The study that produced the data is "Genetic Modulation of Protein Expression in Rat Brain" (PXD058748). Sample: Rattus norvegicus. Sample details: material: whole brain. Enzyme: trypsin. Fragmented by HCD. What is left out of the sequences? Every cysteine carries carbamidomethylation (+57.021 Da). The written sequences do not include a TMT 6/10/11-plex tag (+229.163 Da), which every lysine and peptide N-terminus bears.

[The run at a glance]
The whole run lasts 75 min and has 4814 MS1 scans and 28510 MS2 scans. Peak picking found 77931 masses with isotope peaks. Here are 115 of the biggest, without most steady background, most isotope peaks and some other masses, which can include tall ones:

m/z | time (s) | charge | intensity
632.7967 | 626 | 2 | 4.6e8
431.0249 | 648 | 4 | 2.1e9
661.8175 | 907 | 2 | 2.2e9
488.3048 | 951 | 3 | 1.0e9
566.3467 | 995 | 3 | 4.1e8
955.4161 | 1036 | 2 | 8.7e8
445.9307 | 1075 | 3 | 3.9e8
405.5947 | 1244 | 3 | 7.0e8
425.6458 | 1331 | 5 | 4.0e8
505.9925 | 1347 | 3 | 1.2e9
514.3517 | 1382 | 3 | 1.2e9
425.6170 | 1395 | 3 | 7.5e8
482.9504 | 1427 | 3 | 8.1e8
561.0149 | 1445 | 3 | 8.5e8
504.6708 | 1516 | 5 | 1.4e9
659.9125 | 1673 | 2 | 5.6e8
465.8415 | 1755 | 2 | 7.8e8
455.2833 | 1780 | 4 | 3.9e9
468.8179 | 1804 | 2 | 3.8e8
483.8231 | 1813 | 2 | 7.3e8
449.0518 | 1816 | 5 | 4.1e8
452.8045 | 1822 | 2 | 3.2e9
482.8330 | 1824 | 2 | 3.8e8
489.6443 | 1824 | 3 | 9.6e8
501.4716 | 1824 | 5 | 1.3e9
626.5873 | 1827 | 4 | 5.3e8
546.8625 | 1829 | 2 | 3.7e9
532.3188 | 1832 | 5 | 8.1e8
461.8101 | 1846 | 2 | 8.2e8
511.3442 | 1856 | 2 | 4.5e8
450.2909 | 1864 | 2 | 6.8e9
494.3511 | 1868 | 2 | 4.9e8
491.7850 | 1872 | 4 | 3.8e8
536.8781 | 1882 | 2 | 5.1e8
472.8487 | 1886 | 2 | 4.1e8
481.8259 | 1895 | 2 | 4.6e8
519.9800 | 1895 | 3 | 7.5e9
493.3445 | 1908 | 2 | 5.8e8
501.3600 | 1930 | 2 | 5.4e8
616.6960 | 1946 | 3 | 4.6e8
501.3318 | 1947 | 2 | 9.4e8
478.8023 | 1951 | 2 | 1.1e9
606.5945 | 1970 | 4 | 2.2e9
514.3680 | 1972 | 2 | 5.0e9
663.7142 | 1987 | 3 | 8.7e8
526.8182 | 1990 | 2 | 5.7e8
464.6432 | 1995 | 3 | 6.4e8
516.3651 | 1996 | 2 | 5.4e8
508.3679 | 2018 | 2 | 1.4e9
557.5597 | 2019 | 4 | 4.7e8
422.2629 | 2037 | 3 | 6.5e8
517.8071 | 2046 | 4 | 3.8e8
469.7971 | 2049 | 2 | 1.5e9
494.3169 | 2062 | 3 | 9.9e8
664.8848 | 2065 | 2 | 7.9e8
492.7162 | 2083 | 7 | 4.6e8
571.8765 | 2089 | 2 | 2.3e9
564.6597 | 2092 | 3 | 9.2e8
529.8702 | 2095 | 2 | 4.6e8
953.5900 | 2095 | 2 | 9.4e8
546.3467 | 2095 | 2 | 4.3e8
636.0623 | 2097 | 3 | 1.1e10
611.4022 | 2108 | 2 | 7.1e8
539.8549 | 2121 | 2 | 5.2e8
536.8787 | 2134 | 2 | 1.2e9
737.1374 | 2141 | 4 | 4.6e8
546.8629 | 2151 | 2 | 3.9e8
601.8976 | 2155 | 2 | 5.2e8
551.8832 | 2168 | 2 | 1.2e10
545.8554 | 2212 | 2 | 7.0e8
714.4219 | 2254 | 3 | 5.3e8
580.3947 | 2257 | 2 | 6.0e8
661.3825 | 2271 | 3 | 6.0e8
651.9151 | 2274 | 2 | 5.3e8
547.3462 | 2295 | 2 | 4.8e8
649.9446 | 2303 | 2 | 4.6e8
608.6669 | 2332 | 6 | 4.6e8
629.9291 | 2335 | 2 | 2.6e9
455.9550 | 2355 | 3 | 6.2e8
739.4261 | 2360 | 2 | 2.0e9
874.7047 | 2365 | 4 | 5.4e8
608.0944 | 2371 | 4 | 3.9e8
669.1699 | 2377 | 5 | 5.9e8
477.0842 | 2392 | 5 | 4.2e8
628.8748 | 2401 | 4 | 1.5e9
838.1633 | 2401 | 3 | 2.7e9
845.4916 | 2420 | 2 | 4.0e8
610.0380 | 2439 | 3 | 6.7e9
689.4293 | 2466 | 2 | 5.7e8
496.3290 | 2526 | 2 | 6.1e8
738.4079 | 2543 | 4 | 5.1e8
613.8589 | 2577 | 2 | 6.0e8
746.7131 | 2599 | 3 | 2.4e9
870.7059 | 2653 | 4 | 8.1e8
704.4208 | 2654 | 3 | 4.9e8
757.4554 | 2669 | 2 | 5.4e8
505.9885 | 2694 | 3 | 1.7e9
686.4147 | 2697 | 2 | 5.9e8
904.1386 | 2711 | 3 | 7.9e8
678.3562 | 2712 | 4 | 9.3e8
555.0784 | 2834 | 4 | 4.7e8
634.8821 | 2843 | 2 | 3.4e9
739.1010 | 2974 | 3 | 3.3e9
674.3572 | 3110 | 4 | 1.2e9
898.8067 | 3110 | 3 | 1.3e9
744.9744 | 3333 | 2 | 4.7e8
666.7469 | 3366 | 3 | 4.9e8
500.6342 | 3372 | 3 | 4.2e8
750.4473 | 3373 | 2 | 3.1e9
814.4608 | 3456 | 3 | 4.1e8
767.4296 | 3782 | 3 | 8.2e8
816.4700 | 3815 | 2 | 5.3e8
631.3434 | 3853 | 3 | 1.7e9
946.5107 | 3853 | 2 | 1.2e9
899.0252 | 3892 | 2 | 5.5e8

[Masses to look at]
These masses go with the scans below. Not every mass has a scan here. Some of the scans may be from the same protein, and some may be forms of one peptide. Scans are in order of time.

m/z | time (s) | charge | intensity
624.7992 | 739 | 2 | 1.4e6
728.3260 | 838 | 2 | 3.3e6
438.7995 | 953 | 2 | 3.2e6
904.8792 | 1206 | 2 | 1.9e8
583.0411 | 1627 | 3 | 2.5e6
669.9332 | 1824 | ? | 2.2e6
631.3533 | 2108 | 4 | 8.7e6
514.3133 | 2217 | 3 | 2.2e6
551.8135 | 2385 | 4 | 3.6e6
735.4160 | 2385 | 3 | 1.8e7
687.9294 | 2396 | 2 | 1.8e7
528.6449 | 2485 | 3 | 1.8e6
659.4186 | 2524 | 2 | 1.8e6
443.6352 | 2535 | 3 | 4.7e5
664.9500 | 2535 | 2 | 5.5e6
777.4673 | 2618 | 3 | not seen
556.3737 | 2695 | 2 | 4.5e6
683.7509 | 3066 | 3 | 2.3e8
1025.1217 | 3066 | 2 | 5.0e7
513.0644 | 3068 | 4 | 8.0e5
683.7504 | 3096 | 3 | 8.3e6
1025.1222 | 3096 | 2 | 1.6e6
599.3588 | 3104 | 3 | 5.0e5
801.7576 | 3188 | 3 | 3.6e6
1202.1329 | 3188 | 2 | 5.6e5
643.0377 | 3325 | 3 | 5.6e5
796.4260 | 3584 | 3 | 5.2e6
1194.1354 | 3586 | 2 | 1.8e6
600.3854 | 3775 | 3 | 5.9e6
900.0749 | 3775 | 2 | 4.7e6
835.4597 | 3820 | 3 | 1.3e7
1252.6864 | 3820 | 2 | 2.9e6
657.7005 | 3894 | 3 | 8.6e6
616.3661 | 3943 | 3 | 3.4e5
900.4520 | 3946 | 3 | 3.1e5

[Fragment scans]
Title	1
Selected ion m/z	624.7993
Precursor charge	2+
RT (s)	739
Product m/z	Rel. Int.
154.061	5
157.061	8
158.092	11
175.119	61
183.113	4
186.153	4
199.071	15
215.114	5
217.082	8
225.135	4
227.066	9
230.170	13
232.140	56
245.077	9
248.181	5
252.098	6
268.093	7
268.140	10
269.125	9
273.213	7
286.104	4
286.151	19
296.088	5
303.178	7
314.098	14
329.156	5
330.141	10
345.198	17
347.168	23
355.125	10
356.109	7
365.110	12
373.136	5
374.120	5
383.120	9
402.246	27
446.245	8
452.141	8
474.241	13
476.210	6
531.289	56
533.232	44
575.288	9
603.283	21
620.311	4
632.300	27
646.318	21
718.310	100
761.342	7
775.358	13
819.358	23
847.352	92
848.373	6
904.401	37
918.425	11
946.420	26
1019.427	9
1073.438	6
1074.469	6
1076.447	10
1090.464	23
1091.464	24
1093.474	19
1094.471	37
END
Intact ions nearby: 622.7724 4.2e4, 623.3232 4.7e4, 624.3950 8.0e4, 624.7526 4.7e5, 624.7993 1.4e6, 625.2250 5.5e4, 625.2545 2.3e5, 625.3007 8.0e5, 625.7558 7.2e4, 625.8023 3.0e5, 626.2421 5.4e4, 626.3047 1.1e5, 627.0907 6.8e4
Top hit: DEEDEVQR
Confidence: very high
Source protein: Follistatin-like 5 (Fstl5, A0A096MK67)
Peak labels:
158.092: y1-NH3
175.119: y1
217.082: internal-ED-CO
227.066: internal-ED-H2O
230.170: intact tag
245.077: internal-ED
286.151: y2-NH3
303.178: y2
345.198: b1
356.109: internal-EED-H2O
374.120: internal-EED
402.246: y3
446.245: a2
474.241: b2
531.289: y4
575.288: a3
603.283: b3
646.318: y5
718.310: b4
775.358: y6
819.358: a5
847.352: b5
904.401: y7
918.425: a6
946.420: b6
1074.469: b7

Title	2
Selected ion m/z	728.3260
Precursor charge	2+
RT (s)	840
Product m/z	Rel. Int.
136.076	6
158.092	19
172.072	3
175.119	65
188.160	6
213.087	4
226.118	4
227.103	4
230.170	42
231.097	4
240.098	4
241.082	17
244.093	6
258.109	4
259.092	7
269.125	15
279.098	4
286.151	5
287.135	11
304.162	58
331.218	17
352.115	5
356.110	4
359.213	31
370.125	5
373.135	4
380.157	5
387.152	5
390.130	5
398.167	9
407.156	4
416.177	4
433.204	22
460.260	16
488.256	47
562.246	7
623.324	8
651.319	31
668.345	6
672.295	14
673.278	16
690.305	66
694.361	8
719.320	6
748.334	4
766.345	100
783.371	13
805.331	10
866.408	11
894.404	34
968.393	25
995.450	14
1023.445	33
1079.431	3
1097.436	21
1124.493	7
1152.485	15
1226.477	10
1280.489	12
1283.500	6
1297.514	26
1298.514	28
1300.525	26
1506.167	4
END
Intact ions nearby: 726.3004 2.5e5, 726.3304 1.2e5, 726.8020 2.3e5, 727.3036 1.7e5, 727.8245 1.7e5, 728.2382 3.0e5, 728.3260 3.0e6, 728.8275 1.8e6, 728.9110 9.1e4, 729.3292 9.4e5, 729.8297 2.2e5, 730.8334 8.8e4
Top hit: EEYDQEEER
Confidence: very high
Source protein: Cilia- and flagella-associated protein 36 (Cfap36, Q4V8E4)
Peak labels:
136.076: imm Y
158.092: y1-NH3
175.119: y1
230.170: intact tag
231.097: internal-EE-CO
240.098: internal-QE-H2O
241.082: internal-EE-H2O
244.093: internal-DQ
258.109: internal-QE
259.092: internal-EE
279.098: internal-YD
286.151: y2-H2O
287.135: y2-NH3
304.162: y2
331.218: a1
359.213: b1
373.135: internal-DQE
387.152: internal-QEE
407.156: internal-YDQ
416.177: y3-NH3
433.204: y3
460.260: a2
488.256: b2
562.246: y4
623.324: a3
651.319: b3
672.295: y5-H2O
673.278: y5-NH3
690.305: y5
719.320: precursor-H2O++
748.334: b4-H2O
766.345: b4
805.331: y6
866.408: a5
894.404: b5
968.393: y7
995.450: a6
1023.445: b6
1079.431: y8-H2O
1097.436: y8
1124.493: a7
1152.485: b7

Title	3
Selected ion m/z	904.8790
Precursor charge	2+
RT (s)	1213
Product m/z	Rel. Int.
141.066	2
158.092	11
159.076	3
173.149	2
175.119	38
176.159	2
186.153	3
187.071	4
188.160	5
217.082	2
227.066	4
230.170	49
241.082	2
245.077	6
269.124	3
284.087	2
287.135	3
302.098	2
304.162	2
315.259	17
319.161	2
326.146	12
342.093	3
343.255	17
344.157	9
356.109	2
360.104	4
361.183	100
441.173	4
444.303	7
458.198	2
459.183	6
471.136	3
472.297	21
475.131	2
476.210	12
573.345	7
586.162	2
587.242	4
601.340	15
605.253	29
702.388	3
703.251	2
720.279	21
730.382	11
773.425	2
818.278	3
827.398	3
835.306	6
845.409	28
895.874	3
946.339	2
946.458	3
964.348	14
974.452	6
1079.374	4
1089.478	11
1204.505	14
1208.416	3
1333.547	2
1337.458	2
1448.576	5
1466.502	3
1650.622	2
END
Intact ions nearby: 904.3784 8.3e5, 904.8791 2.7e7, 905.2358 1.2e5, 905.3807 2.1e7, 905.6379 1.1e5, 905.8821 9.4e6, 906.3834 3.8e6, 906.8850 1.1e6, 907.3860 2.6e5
Top hit: LEEEDEDDEDGER
Confidence: very high
Source protein: Calpain-2 catalytic subunit (Capn2, Q07009)
Peak labels:
158.092: y1-NH3
159.076: internal-GE-CO
175.119: y1
187.071: internal-GE
217.082: internal-ED-CO
227.066: internal-ED-H2O
230.170: intact tag
245.077: internal-ED
284.087: internal-EDG-H2O
287.135: y2-NH3
302.098: internal-EDG
304.162: y2
315.259: a1
342.093: internal-DED-H2O
343.255: b1
344.157: y3-NH3
360.104: internal-DED
361.183: y3
444.303: a2
458.198: y4-H2O
459.183: y4-NH3
472.297: b2
475.131: internal-DEDD
476.210: y4
573.345: a3
587.242: y5-H2O
601.340: b3
605.253: y5
702.388: a4
703.251: y6-NH3
720.279: y6
730.382: b4
818.278: y7-NH3
827.398: b5-H2O
835.306: y7
845.409: b5
895.874: precursor-H2O++
946.339: y8-H2O
946.458: a6
964.348: y8
974.452: b6
1079.374: y9
1089.478: b7
1204.505: b8
1208.416: y10
1333.547: b9
1337.458: y11
1448.576: b10
1466.502: y12

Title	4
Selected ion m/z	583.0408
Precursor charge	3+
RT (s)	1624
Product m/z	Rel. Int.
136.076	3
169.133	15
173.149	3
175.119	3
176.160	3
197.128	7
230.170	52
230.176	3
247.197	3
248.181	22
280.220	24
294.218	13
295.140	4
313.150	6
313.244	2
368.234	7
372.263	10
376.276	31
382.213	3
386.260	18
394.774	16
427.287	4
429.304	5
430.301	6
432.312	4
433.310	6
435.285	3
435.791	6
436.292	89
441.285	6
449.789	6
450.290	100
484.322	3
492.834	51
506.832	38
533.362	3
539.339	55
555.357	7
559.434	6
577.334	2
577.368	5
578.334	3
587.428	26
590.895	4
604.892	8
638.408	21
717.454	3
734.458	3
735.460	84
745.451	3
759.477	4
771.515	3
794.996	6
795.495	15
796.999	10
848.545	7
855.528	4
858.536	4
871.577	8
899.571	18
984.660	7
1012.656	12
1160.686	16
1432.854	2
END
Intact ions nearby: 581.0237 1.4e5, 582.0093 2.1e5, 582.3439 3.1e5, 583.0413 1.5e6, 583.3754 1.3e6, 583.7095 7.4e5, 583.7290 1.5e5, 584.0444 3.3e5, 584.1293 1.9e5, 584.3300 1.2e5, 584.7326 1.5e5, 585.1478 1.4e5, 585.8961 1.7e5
Top hit: KPSQLPVYK
Confidence: very high
Source protein: Adenomatous polyposis coli protein (Apc, P70478)
Peak labels:
136.076: imm Y
169.133: internal-PV-CO
197.128: internal-PV
230.170: intact tag
294.218: b1++
295.140: internal-PSQ-H2O
313.150: internal-PSQ
368.234: y4++
376.276: y1
386.260: b3++
441.285: b4-H2O++
450.290: b4++
506.832: b5++
539.339: y2
555.357: b6++
559.434: a1
577.368: precursor-NH3+++
587.428: b1
604.892: b7++
638.408: y3
717.454: y4-H2O
735.460: y4
771.515: b3
848.545: y5
871.577: a4
899.571: b4
984.660: a5
1012.656: b5
1160.686: y8

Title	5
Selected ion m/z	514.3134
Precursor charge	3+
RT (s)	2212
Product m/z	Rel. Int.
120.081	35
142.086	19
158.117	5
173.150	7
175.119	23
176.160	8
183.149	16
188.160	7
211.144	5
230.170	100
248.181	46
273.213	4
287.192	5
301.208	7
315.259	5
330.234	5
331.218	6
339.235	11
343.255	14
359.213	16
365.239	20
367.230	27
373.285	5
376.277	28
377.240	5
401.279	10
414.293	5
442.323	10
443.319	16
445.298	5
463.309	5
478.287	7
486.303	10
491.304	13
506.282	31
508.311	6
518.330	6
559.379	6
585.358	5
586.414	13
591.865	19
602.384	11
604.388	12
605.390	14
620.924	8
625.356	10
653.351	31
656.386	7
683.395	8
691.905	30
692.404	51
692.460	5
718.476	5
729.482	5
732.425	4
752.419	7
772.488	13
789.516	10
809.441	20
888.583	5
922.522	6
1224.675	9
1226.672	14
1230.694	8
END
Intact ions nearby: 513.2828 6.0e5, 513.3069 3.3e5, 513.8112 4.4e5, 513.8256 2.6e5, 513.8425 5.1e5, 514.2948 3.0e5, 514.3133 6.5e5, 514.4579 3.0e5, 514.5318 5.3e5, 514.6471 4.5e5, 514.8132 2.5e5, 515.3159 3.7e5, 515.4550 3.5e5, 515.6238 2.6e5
Top hit: EFFVGLSKR
Confidence: very high
Source protein: N(G),N(G)-dimethylarginine dimethylaminohydrolase 1 (Ddah1, O08557)
Peak labels:
120.081: imm F
175.119: y1
230.170: intact tag
331.218: a1
359.213: b1
478.287: a2
506.282: b2
508.311: precursor-H2O+++
518.330: y7++
591.865: y8++
602.384: y3-NH3
625.356: a3
653.351: b3
752.419: b4
772.488: y5-NH3
789.516: y5
809.441: b5
888.583: y6
922.522: b6

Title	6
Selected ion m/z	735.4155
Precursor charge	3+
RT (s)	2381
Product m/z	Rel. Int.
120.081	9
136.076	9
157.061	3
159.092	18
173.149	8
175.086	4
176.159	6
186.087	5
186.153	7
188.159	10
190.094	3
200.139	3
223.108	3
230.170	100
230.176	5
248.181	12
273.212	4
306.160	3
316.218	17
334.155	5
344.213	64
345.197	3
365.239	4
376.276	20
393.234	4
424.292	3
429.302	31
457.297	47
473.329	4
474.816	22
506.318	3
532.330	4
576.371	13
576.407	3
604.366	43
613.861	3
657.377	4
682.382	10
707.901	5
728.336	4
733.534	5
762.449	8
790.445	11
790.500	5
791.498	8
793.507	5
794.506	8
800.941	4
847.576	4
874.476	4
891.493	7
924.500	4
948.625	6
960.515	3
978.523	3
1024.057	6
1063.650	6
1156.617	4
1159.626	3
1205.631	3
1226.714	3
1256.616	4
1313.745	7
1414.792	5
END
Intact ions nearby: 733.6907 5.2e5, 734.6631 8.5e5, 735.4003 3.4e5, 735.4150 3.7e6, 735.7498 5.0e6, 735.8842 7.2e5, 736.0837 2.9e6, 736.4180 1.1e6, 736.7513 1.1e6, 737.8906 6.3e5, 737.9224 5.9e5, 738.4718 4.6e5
Top hit: NLFWTSYDTNKK
Confidence: very high
Source protein: Prolow-density lipoprotein receptor-related protein 1 (Lrp1, G3V928)
Peak labels:
120.081: imm F
136.076: imm Y
159.092: imm W
230.170: intact tag
306.160: internal-FW-CO
316.218: a1
334.155: internal-FW
344.213: b1
376.276: y1
424.292: y3++
429.302: a2
457.297: b2
474.816: y4++
532.330: y5++
576.371: a3
604.366: b3
613.861: y6++
657.377: y7++
707.901: y8++
733.534: y2
762.449: a4
790.445: b4
800.941: y9++
847.576: y3
874.476: y10++
891.493: b5
948.625: y4
960.515: b6-H2O
978.523: b6
1063.650: y5
1226.714: y6
1256.616: b8
1313.745: y7
1414.792: y8

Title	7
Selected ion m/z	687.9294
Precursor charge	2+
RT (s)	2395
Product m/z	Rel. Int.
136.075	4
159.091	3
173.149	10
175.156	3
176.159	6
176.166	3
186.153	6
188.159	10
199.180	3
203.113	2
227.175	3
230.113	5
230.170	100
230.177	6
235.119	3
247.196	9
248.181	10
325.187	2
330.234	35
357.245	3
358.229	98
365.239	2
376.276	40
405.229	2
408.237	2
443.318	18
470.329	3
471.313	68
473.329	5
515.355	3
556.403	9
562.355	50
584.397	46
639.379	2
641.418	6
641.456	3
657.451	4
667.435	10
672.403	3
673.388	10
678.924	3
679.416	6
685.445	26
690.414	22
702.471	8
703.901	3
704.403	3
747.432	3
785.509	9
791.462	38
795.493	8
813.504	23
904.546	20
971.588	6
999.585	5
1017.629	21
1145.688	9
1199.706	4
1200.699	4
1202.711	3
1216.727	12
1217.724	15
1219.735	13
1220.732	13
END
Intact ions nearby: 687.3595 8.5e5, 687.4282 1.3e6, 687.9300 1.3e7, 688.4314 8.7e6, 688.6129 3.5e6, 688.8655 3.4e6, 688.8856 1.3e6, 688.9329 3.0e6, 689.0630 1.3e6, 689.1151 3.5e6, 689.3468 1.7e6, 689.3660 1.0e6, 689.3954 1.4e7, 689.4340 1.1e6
Top hit: QLLTQWK
Confidence: very high
Source protein: FRY microtubule binding protein (Fry, A0A096MKB4)
Peak labels:
159.091: imm W
199.180: internal-LL-CO
227.175: internal-LL
230.113: internal-TQ
230.170: intact tag
330.234: a1
358.229: b1
376.276: y1
443.318: a2
471.313: b2
556.403: a3
562.355: y2
584.397: b3
657.451: a4
667.435: b4-H2O
672.403: y3-H2O
673.388: y3-NH3
678.924: precursor-H2O++
679.416: precursor-NH3++
685.445: b4
690.414: y3
785.509: a5
791.462: y4
795.493: b5-H2O
813.504: b5
904.546: y5
971.588: a6
999.585: b6
1017.629: y6

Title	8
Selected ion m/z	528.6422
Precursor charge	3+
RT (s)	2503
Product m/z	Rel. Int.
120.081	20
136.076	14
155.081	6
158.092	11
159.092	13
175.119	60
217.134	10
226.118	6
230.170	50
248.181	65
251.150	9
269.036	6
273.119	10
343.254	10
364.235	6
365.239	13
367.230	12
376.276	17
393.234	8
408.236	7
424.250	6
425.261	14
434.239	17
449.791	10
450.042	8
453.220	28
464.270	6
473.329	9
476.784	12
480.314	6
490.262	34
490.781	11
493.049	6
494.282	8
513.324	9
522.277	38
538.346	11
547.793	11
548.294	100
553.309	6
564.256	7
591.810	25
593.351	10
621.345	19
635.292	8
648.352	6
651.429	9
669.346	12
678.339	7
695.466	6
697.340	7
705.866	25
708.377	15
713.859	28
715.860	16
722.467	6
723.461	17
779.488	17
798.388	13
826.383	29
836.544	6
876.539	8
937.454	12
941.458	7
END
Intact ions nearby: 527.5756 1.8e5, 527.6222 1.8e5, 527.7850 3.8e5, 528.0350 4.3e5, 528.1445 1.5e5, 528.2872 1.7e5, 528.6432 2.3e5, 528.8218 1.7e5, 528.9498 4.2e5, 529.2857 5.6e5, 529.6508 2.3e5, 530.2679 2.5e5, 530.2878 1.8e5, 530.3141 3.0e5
Top hit: YEVSPGALLHLR
Confidence: very high
Source protein: Receptor-type tyrosine-protein phosphatase N2 (Ptprn2, Q63475)
Peak labels:
136.076: imm Y
158.092: y1-NH3
175.119: y1
226.118: internal-PGA
230.170: intact tag
364.235: internal-LLH
365.239: a1
393.234: b1
408.236: y3-NH3
425.261: y3
494.282: a2
522.277: b2
538.346: y4
593.351: a3
621.345: b3
651.429: y5
708.377: b4
722.467: y6
779.488: y7
876.539: y8

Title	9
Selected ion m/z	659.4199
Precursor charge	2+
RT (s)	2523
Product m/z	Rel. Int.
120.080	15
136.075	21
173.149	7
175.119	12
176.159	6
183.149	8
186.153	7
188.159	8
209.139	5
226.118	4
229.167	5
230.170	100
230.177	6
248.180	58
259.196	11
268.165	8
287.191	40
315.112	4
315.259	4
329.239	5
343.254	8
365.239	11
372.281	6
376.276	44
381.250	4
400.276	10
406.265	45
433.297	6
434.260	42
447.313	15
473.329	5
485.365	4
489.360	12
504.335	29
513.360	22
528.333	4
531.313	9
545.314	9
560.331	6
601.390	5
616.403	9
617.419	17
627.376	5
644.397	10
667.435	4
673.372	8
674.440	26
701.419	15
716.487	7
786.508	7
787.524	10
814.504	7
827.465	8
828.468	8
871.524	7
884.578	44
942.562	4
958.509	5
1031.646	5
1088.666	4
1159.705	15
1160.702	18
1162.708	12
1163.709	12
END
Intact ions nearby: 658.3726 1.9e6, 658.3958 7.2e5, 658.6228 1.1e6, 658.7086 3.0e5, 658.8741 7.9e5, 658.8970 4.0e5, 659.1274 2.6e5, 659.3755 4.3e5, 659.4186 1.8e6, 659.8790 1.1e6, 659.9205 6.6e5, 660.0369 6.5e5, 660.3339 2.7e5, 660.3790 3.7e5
Top hit: GFPLGLGAK
Confidence: very high
Source protein: SLAIN motif family, member 2 (Slain2, G3V6A2)
Peak labels:
120.080: imm F
230.170: intact tag
259.196: a1
268.165: internal-PLG
287.191: b1
376.276: y1
381.250: internal-PLGL
406.265: a2
434.260: b2
447.313: y2
504.335: y3
531.313: b3
616.403: a4
617.419: y4
644.397: b4
674.440: y5
701.419: b5
786.508: a6
787.524: y6
814.504: b6
871.524: b7
884.578: y7
942.562: b8
1031.646: y8
Apparently also in the isolation window: GLLPGCMYHVQLK [z=3] - b2 400.276, y2 489.360, b3 513.360, b5 667.435, y4 716.487, b6 827.465, b7 958.509

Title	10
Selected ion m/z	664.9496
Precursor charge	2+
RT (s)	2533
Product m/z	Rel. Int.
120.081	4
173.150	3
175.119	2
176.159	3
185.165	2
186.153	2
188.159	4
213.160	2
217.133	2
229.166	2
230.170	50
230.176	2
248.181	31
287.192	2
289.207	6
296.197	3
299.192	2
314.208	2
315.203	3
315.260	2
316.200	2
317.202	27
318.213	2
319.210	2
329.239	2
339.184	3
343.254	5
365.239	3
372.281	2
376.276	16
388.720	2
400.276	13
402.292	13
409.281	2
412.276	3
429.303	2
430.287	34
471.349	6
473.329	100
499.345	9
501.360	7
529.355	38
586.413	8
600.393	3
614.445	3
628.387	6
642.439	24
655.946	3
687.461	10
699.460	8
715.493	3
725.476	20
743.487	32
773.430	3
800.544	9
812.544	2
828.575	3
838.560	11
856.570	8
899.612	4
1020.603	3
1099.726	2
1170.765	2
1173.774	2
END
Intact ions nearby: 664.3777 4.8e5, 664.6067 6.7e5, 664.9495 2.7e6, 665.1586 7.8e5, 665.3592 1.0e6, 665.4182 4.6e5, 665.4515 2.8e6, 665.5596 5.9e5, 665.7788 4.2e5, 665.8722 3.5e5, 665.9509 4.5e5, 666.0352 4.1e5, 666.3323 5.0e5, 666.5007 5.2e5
Top hit: SIVLTIPK
Confidence: very high
Source protein: Coagulation factor XIII A chain (F13a1, A6J7C8)
Peak labels:
185.165: internal-IV-CO
213.160: internal-IV
230.170: intact tag
289.207: a1
296.197: internal-VLT-H2O
314.208: internal-VLT
317.202: b1
376.276: y1
402.292: a2
412.276: b2-H2O
430.287: b2
473.329: y2
501.360: a3
529.355: b3
586.413: y3
614.445: a4
642.439: b4
655.946: precursor-H2O++
687.461: y4
715.493: a5
725.476: b5-H2O
743.487: b5
800.544: y5
828.575: a6
838.560: b6-H2O
856.570: b6
899.612: y6

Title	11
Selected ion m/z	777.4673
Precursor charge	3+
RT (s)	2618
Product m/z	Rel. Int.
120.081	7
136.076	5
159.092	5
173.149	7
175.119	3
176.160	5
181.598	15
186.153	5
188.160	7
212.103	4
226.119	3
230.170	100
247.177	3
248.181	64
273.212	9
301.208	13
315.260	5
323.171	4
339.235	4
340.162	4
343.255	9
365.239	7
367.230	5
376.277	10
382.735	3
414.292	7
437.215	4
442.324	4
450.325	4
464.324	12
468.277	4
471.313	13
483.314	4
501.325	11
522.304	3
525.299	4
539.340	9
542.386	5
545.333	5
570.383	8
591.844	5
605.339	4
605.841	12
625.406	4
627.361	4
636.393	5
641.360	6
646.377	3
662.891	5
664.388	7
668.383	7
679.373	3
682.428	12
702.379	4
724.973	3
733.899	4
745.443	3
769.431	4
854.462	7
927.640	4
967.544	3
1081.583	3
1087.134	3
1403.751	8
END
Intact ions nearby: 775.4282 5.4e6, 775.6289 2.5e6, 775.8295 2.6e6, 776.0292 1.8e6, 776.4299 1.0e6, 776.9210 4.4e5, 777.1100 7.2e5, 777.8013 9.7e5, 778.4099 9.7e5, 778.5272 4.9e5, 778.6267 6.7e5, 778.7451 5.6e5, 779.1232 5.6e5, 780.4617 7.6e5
Top hit: ALGVKPPQNLWEYK
Confidence: very high
Source protein: Bifunctional apoptosis regulator (Bfar, Q5PQN2)
Peak labels:
136.076: imm Y
159.092: imm W
230.170: intact tag
273.212: a1
301.208: b1
323.171: internal-PPQ
340.162: internal-PQN
376.277: y1
414.292: b2
437.215: internal-PPQN
464.324: b5++
471.313: b3
539.340: y2
542.386: a4
570.383: b4
625.406: b8++
668.383: y3
682.428: b9++
702.379: y9++
854.462: y4
927.640: b5
967.544: y5
1081.583: y6
1403.751: y9

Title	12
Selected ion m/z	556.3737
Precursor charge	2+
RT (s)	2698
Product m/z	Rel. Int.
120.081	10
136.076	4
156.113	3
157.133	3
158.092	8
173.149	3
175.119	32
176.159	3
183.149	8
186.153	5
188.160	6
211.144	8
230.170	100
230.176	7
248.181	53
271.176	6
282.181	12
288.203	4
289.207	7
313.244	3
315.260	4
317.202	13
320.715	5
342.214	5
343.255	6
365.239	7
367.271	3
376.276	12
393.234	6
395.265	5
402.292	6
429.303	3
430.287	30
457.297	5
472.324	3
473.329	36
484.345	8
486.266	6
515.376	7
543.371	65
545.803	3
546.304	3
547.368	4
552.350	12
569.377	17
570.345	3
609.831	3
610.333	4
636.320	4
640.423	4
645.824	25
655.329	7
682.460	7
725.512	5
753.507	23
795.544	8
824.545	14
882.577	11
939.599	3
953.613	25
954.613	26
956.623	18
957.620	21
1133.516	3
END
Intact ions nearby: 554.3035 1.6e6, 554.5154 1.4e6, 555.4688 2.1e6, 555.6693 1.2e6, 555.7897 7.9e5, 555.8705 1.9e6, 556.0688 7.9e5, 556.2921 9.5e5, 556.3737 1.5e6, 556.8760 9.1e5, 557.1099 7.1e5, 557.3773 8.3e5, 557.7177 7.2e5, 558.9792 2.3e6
Top hit: SLLPLALR
Confidence: very high
Source protein: Junctophilin-4 (Jph4, Q69FB3)
Peak labels:
158.092: y1-NH3
175.119: y1
230.170: intact tag
271.176: y2-NH3
282.181: internal-PLA
288.203: y2
289.207: a1
317.202: b1
342.214: y3-NH3
395.265: internal-LPLA
402.292: a2
430.287: b2
472.324: y4
515.376: a3
543.371: b3
547.368: precursor-H2O++
552.350: y5-NH3
569.377: y5
640.423: b4
682.460: y6
725.512: a5
753.507: b5
795.544: y7
824.545: b6

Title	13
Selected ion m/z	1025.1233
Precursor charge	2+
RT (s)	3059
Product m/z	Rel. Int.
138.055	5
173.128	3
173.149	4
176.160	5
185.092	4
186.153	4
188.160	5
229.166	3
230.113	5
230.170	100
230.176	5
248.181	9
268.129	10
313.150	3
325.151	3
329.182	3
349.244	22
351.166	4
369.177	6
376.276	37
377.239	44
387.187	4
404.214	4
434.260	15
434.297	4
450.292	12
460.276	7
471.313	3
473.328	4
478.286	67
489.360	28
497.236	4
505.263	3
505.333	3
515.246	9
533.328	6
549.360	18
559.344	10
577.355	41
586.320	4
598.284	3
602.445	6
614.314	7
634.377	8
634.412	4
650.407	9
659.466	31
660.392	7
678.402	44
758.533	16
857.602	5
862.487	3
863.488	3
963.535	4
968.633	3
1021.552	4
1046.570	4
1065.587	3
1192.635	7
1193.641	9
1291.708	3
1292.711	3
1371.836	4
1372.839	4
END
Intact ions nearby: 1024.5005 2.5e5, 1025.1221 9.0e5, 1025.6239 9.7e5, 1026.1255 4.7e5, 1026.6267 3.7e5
Top hit: FTVTPSTTQVVGILK
Confidence: very high
Source protein: F-actin-capping protein subunit alpha-2 (Capza2, Q3T1K5)
Peak labels:
185.092: internal-PS
230.113: internal-TQ
230.170: intact tag
329.182: internal-TQV
349.244: a1
376.276: y1
377.239: b1
387.187: internal-TPST
450.292: a2
460.276: b2-H2O
478.286: b2
489.360: y2
515.246: internal-PSTTQ
549.360: a3
559.344: b3-H2O
577.355: b3
602.445: y3
614.314: internal-PSTTQV
650.407: a4
659.466: y4
660.392: b4-H2O
678.402: b4
758.533: y5
857.602: y6
862.487: b6
863.488: b6 iso1
963.535: b7
968.633: y7-NH3
1046.570: b8-H2O
1192.635: b9
1193.641: b9 iso1
1291.708: b10
1292.711: b10 iso1
1371.836: y11
1372.839: y11 iso1

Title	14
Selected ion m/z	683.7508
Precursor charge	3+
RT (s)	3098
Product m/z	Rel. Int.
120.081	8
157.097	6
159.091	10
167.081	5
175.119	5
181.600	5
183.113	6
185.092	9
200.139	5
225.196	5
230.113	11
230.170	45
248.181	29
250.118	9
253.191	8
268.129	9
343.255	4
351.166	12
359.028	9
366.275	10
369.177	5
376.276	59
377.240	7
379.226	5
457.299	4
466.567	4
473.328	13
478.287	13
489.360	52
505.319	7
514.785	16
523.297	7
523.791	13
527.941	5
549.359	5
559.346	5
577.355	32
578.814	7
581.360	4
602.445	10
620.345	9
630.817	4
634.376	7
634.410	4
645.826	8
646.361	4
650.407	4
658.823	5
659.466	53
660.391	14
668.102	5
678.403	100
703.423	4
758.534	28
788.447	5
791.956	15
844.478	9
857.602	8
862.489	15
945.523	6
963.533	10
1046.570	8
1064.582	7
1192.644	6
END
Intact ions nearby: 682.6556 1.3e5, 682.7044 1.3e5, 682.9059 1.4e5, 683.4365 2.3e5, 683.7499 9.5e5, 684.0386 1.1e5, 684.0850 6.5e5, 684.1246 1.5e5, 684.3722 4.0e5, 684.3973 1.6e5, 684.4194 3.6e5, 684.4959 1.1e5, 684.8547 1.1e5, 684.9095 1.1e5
Same neutral mass as scan 13, at another charge. Shared peaks include scan 13's b7, b9, y1, y2, y3, y4, y5 and y6.
Top hit: FTVTPSTTQVVGILK
Confidence: very high
Source protein: F-actin-capping protein subunit alpha-2 (Capza2, Q3T1K5)
Peak labels:
120.081: imm F
157.097: internal-VG
167.081: internal-PS-H2O
185.092: internal-PS
230.113: internal-TQ
230.170: intact tag
376.276: y1
377.240: b1
478.287: b2
489.360: y2
549.359: a3
559.346: b3-H2O
577.355: b3
602.445: y3
650.407: a4
659.466: y4
660.391: b4-H2O
678.403: b4
758.534: y5
844.478: b6-H2O
857.602: y6
862.489: b6
945.523: b7-H2O
963.533: b7
1046.570: b8-H2O
1064.582: b8
1192.644: b9

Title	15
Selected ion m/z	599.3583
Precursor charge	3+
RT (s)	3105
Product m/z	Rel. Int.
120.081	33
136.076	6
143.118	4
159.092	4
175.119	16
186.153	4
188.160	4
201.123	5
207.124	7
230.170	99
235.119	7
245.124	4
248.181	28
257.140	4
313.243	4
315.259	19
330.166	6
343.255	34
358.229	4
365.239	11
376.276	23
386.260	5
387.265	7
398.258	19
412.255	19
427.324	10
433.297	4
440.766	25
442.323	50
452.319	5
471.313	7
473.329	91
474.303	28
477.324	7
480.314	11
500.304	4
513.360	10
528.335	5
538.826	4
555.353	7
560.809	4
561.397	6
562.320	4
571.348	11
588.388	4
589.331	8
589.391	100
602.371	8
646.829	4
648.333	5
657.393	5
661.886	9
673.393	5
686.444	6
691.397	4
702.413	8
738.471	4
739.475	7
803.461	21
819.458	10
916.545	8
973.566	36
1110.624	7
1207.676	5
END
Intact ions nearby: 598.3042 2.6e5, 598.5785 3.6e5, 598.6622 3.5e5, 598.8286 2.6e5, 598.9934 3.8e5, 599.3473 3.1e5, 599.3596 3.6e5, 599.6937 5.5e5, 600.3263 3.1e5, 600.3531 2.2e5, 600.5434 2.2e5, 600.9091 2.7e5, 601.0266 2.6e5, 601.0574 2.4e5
Top hit: IVFPHGITLDLVSR
Confidence: very high
Source protein: Prolow-density lipoprotein receptor-related protein 1 (Lrp1, G3V928)
Peak labels:
120.081: imm F
175.119: y1
207.124: internal-PH-CO
230.170: intact tag
235.119: internal-PH
245.124: y2-NH3
315.259: a1
330.166: internal-TLD
343.255: b1
412.255: b5++
440.766: b6++
442.323: b2
474.303: y4
538.826: b8-H2O++
561.397: a3
589.331: y5
589.391: b3
661.886: b10++
686.444: b4
702.413: y6
803.461: y7
916.545: y8
973.566: y9
1110.624: y10
1207.676: y11

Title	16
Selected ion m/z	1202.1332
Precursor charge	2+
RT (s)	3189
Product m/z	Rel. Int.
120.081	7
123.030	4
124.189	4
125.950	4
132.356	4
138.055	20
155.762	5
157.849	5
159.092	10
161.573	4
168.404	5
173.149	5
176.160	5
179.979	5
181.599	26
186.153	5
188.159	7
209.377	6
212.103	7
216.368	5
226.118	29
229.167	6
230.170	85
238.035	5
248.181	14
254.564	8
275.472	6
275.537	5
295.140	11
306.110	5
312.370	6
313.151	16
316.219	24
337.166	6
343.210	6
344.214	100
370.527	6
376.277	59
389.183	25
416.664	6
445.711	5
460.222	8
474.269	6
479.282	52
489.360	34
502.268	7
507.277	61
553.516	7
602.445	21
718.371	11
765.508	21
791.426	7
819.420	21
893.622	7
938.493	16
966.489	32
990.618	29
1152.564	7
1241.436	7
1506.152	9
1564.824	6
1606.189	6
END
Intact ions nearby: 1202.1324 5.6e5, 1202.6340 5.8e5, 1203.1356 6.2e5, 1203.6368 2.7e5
Top hit: NYPNTFWM(ox)NPQYLIK
Confidence: very high
Source protein: Calpain-2 catalytic subunit (Capn2, Q07009)
Peak labels:
120.081: imm F
159.092: imm W
212.103: internal-PN
226.118: internal-PQ
230.170: intact tag
295.140: internal-PNT-H2O
313.151: internal-PNT
316.219: a1
344.214: b1
376.277: y1
389.183: internal-PQY
460.222: internal-PNTF
479.282: a2
489.360: y2
502.268: internal-PQYL
507.277: b2
602.445: y3
718.371: b4
765.508: y4
791.426: a5
819.420: b5
938.493: a6
966.489: b6
990.618: y6
1152.564: b7

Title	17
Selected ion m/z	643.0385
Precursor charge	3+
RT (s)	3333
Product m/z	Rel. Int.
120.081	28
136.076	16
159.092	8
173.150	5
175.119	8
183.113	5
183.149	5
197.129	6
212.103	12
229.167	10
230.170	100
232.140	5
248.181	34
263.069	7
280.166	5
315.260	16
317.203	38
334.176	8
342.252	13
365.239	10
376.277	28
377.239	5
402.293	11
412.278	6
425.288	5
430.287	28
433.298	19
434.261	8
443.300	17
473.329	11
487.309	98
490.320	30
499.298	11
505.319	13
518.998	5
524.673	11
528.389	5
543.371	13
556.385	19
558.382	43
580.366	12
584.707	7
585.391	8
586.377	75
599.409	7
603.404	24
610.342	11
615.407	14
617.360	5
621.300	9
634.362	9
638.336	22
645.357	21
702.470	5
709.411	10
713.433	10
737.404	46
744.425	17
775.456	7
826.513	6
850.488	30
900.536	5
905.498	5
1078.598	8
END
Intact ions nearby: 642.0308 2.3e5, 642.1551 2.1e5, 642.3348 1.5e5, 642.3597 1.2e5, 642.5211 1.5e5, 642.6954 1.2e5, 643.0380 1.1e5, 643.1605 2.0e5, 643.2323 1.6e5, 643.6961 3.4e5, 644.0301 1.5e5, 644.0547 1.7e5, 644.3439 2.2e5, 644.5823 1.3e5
Top hit: SGTYVLIDM(ox)VLNK
Confidence: very high
Source protein: Receptor-type tyrosine-protein phosphatase N2 (Ptprn2, Q63475)
Peak labels:
136.076: imm Y
230.170: intact tag
317.203: b1
376.277: y1
490.320: y2
585.391: y3-H2O
586.377: y3-NH3
603.404: y3
610.342: a4
638.336: b4
702.470: y4
709.411: a5
737.404: b5
850.488: b6
900.536: y6-CH4SO
1078.598: b8

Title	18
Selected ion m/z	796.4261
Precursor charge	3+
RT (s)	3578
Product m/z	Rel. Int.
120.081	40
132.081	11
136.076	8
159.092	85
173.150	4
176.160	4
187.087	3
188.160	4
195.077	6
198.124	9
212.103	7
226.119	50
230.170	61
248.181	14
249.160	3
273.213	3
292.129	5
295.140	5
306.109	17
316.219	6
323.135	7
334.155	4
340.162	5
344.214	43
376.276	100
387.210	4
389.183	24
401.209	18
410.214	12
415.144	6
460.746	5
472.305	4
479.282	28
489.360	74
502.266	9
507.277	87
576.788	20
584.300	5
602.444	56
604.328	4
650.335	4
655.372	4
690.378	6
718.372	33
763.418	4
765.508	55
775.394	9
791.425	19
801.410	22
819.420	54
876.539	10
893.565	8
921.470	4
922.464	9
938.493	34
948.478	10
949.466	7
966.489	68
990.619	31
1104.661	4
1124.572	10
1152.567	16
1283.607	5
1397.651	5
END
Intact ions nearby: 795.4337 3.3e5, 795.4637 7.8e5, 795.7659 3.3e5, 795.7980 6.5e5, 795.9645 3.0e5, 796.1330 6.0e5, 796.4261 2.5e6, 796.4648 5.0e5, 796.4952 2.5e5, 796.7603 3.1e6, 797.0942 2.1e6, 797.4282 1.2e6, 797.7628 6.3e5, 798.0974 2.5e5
Compared with scan 16, this peptide measures about 16.00 Da lighter. Recurring here: scan 16's b5, b6, b7, y1, y2, y3, y4 and y6.
Top hit: NYPNTFWMNPQYLIK
Confidence: very high
Source protein: Calpain-2 catalytic subunit (Capn2, Q07009)
Peak labels:
120.081: imm F
136.076: imm Y
159.092: imm W
198.124: internal-PQ-CO
212.103: internal-PN
226.119: internal-PQ
230.170: intact tag
292.129: internal-QY
316.219: a1
334.155: internal-FW
340.162: internal-NPQ
344.214: b1
376.276: y1
389.183: internal-PQY
479.282: a2
489.360: y2
502.266: internal-PQYL
507.277: b2
602.444: y3
604.328: b3
690.378: a4
718.372: b4
765.508: y4
791.425: a5
801.410: b5-H2O
819.420: b5
876.539: y5-NH3
893.565: y5
938.493: a6
948.478: b6-H2O
949.466: b6-NH3
966.489: b6
990.619: y6
1104.661: y7
1124.572: a7
1152.567: b7
1283.607: b8
1397.651: b9

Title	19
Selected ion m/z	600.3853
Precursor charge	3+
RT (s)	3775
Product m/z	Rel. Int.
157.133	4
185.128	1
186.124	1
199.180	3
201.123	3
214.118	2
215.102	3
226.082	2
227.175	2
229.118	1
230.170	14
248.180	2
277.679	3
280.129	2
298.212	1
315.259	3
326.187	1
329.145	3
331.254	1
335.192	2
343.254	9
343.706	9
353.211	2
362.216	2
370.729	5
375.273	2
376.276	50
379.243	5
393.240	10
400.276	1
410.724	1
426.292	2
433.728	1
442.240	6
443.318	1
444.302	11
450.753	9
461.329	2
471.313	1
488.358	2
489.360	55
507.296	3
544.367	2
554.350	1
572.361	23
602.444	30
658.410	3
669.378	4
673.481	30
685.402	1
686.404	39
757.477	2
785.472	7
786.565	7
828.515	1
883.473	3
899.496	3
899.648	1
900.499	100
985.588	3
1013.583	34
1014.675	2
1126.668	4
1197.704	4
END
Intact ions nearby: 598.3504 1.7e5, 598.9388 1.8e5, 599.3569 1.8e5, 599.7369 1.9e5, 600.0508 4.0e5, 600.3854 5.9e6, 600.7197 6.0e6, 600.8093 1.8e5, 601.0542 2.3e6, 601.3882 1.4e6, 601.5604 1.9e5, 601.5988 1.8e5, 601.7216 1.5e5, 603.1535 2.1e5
Top hit: LTQNVDLLALLK
Confidence: very high
Source protein: Dedicator of cyto-kinesis 3 (Dock3, F1M4N6)
Peak labels:
157.133: internal-LA-CO
185.128: internal-LA
186.124: internal-NV-CO
199.180: internal-LL-CO
201.123: internal-DL-CO
214.118: internal-NV
215.102: internal-VD
227.175: internal-LL
229.118: internal-DL
230.170: intact tag
298.212: internal-LLA
315.259: a1
329.145: internal-NVD
343.254: b1
376.276: y1
426.292: b2-H2O
444.302: b2
489.360: y2
544.367: a3
554.350: b3-H2O
572.361: b3
602.444: y3
658.410: a4
669.378: b4-NH3
673.481: y4
686.404: b4
757.477: a5
785.472: b5
786.565: y5
883.473: b6-NH3
899.648: y6
900.499: b6
985.588: a7
1013.583: b7
1014.675: y7
1126.668: b8
1197.704: b9

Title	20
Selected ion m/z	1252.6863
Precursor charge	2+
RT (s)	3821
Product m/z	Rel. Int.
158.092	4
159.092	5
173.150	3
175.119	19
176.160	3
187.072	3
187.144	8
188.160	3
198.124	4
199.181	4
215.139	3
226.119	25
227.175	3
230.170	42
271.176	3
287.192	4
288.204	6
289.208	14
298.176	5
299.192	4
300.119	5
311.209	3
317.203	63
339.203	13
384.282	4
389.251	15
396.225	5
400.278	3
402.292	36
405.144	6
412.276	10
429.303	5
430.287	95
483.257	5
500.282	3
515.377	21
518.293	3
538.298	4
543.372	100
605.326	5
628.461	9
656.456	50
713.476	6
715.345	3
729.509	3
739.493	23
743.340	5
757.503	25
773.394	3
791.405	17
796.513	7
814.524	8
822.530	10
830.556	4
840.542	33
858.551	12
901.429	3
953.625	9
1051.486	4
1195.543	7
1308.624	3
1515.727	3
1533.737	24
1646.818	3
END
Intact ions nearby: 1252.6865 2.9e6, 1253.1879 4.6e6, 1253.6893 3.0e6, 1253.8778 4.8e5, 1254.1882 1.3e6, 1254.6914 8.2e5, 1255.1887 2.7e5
Top hit: SLLLTTIPQIGSMEWSETLR
Confidence: very high
Source protein: S-methyl-5'-thioadenosine phosphorylase (Mtap, Q7TP15)
Peak labels:
158.092: y1-NH3
159.092: imm W
175.119: y1
187.144: internal-LT-CO
198.124: internal-PQ-CO
199.181: internal-LL-CO
215.139: internal-LT
226.119: internal-PQ
227.175: internal-LL
230.170: intact tag
271.176: y2-NH3
288.204: y2
289.208: a1
317.203: b1
339.203: internal-IPQ
389.251: y3
396.225: internal-PQIG
402.292: a2
405.144: internal-GSME
412.276: b2-H2O
430.287: b2
483.257: internal-PQIGS
500.282: y4-H2O
515.377: a3
518.293: y4
543.372: b3
605.326: y5
628.461: a4
656.456: b4
729.509: a5
739.493: b5-H2O
757.503: b5
773.394: y6-H2O
791.405: y6
830.556: a6
840.542: b6-H2O
858.551: b6
953.625: b7-H2O
1051.486: y8
1195.543: y10
1308.624: y11
1515.727: y13-H2O
1533.737: y13
1646.818: y14

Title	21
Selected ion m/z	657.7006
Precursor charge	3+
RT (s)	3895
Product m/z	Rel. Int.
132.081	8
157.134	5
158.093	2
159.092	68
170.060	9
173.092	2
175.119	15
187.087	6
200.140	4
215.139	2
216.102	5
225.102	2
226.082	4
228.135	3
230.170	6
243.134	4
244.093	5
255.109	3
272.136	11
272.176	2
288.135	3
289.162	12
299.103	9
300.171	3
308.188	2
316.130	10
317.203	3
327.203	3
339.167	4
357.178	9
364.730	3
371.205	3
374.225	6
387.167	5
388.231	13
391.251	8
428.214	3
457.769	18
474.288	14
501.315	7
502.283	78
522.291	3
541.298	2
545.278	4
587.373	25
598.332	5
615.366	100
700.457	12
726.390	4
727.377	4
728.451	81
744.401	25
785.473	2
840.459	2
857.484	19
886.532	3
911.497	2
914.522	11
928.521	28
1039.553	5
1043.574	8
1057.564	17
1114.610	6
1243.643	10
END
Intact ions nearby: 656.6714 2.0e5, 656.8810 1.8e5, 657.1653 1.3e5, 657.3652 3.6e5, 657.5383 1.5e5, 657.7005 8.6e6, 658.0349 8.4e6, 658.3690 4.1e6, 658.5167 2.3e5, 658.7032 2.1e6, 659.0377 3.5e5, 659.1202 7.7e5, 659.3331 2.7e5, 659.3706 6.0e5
Top hit: SGQLLWEALENLVNR
Confidence: very high
Source protein: Inverted formin 2 (Inf2, A0ABK0LVR6)
Peak labels:
158.093: y1-NH3
159.092: imm W
175.119: y1
200.140: internal-NL-CO
215.139: internal-LE-CO
226.082: internal-EN-H2O
228.135: internal-NL
230.170: intact tag
243.134: internal-LE
244.093: internal-EN
272.136: y2-NH3
272.176: internal-LW-CO
288.135: internal-WE-CO
289.162: y2
300.171: internal-LW
316.130: internal-WE
317.203: b1
327.203: internal-NLV
339.167: internal-LEN-H2O
357.178: internal-LEN
371.205: y3-NH3
374.225: b2
387.167: internal-WEA
388.231: y3
428.214: internal-ALEN
474.288: a3
501.315: y4
502.283: b3
587.373: a4
615.366: b4
700.457: a5
726.390: y6-H2O
727.377: y6-NH3
728.451: b5
744.401: y6
840.459: y7-NH3
857.484: y7
886.532: a6
911.497: y8-NH3
914.522: b6
928.521: y8
1039.553: y9-H2O
1043.574: b7
1057.564: y9
1114.610: b8
1243.643: y10

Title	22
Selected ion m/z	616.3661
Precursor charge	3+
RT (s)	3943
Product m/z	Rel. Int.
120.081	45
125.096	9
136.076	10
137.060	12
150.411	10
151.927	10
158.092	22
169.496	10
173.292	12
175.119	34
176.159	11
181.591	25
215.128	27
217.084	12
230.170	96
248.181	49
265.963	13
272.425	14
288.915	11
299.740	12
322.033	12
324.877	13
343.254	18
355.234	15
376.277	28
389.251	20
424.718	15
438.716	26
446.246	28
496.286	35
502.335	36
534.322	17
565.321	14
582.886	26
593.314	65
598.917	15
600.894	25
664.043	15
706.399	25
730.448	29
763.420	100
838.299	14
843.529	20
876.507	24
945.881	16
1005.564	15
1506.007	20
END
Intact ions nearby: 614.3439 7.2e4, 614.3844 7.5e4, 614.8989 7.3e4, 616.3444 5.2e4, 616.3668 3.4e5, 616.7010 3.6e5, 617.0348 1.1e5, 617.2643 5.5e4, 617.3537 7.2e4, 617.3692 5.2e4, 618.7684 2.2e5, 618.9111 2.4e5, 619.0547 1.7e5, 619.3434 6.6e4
Top hit: SEFIGLQLLDILTR
Confidence: very high
Source protein: Inverted formin 2 (Inf2, A0ABK0LVR6)
Peak labels:
120.081: imm F
158.092: y1-NH3
175.119: y1
230.170: intact tag
355.234: internal-LQL
389.251: y3
446.246: b2
502.335: y4
534.322: y9-NH3++
565.321: a3
593.314: b3
706.399: b4
730.448: y6
763.420: b5
843.529: y7
876.507: b6

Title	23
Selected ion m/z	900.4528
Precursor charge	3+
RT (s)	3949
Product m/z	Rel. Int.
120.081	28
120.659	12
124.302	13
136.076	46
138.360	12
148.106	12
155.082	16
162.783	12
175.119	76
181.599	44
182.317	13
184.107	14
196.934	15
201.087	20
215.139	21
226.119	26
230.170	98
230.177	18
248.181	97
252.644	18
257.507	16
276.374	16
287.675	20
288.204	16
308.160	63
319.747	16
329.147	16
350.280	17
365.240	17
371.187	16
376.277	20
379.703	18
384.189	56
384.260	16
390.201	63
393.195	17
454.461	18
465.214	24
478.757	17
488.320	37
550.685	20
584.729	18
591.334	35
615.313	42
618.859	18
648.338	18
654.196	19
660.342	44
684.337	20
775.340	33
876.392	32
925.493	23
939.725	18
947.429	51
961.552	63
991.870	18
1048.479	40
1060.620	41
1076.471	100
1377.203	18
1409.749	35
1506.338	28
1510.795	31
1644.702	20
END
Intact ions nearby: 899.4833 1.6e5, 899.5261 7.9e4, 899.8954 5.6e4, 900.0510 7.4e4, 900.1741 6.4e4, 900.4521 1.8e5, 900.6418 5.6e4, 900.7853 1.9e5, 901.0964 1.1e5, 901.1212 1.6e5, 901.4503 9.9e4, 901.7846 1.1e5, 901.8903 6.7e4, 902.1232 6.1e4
Top hit: CPQCTAEITGEYVSCLLSLLR
Confidence: very high
Source protein: Dedicator of cyto-kinesis 3 (Dock3, F1M4N6)
Peak labels:
136.076: imm Y
175.119: y1
230.170: intact tag
288.204: y2
384.260: y3-NH3
390.201: b1
488.320: y4
615.313: b3
775.340: b4
876.392: b5
947.429: b6
961.552: y8
1048.479: a7
1060.620: y9
1076.471: b7
1409.749: y12
1510.795: y13

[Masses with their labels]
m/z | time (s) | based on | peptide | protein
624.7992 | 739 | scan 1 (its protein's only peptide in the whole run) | DEEDEVQR | Fstl5 (rests on one peptide)
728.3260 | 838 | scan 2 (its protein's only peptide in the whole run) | EEYDQEEER | Cfap36 (rests on one peptide)
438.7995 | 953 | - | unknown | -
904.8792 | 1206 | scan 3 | LEEEDEDDEDGER | Capn2
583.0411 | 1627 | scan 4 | KPSQLPVYK | Apc
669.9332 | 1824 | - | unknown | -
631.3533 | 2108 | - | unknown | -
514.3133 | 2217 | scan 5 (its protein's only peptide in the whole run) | EFFVGLSKR | Ddah1 (rests on one peptide)
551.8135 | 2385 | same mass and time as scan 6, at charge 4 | NLFWTSYDTNKK | Lrp1
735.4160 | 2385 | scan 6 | NLFWTSYDTNKK | Lrp1
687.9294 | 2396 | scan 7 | QLLTQWK | Fry
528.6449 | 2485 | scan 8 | YEVSPGALLHLR | Ptprn2
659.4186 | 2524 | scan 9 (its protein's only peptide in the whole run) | GFPLGLGAK | Slain2 (rests on one peptide)
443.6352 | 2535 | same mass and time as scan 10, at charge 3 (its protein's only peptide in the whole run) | SIVLTIPK | F13a1 (rests on one peptide)
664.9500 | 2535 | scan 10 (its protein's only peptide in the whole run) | SIVLTIPK | F13a1 (rests on one peptide)
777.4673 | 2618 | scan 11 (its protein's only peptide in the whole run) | ALGVKPPQNLWEYK | Bfar (rests on one peptide)
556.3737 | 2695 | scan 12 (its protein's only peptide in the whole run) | SLLPLALR | Jph4 (rests on one peptide)
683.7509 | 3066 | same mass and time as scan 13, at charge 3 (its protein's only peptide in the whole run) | FTVTPSTTQVVGILK | Capza2 (rests on one peptide)
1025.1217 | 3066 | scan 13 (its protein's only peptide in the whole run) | FTVTPSTTQVVGILK | Capza2 (rests on one peptide)
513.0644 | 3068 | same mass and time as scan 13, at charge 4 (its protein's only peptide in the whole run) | FTVTPSTTQVVGILK | Capza2 (rests on one peptide)
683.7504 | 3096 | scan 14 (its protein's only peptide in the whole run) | FTVTPSTTQVVGILK | Capza2 (rests on one peptide)
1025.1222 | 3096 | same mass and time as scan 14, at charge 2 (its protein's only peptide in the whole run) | FTVTPSTTQVVGILK | Capza2 (rests on one peptide)
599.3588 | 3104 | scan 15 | IVFPHGITLDLVSR | Lrp1
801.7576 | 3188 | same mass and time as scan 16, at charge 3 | NYPNTFWM(ox)NPQYLIK | Capn2
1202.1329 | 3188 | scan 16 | NYPNTFWM(ox)NPQYLIK | Capn2
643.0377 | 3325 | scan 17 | SGTYVLIDM(ox)VLNK | Ptprn2
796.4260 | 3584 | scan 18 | NYPNTFWMNPQYLIK | Capn2
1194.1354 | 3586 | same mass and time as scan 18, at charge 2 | NYPNTFWMNPQYLIK | Capn2
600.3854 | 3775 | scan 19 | LTQNVDLLALLK | Dock3
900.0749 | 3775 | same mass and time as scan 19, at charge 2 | LTQNVDLLALLK | Dock3
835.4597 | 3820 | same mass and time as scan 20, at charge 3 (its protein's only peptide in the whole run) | SLLLTTIPQIGSMEWSETLR | Mtap (rests on one peptide)
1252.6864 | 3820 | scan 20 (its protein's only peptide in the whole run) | SLLLTTIPQIGSMEWSETLR | Mtap (rests on one peptide)
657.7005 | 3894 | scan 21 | SGQLLWEALENLVNR | Inf2
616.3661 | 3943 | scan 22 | SEFIGLQLLDILTR | Inf2
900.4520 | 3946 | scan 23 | CPQCTAEITGEYVSCLLSLLR | Dock3

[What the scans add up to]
- Scans 3, 16 and 18: 2 peptides of Calpain-2 catalytic subunit (Capn2, Q07009). These scans cover residues 376-403 of its 700 residues.
- Scans 6 and 15: 2 peptides of Prolow-density lipoprotein receptor-related protein 1 (Lrp1, G3V928). These scans cover residues 367-380 and 1672-1683 of its 4545 residues.
- Scans 8 and 17: 2 peptides of Receptor-type tyrosine-protein phosphatase N2 (Ptprn2, Q63475). These scans cover residues 71-82 and 941-953 of its 1004 residues.
- Scans 19 and 23: 2 peptides of Dedicator of cyto-kinesis 3 (Dock3, F1M4N6). These scans cover residues 603-614 and 933-953 of its 2071 residues.
- Scans 21 and 22: 2 peptides of Inverted formin 2 (Inf2, A0ABK0LVR6). These scans cover residues 244-257 and 332-346 of its 1286 residues.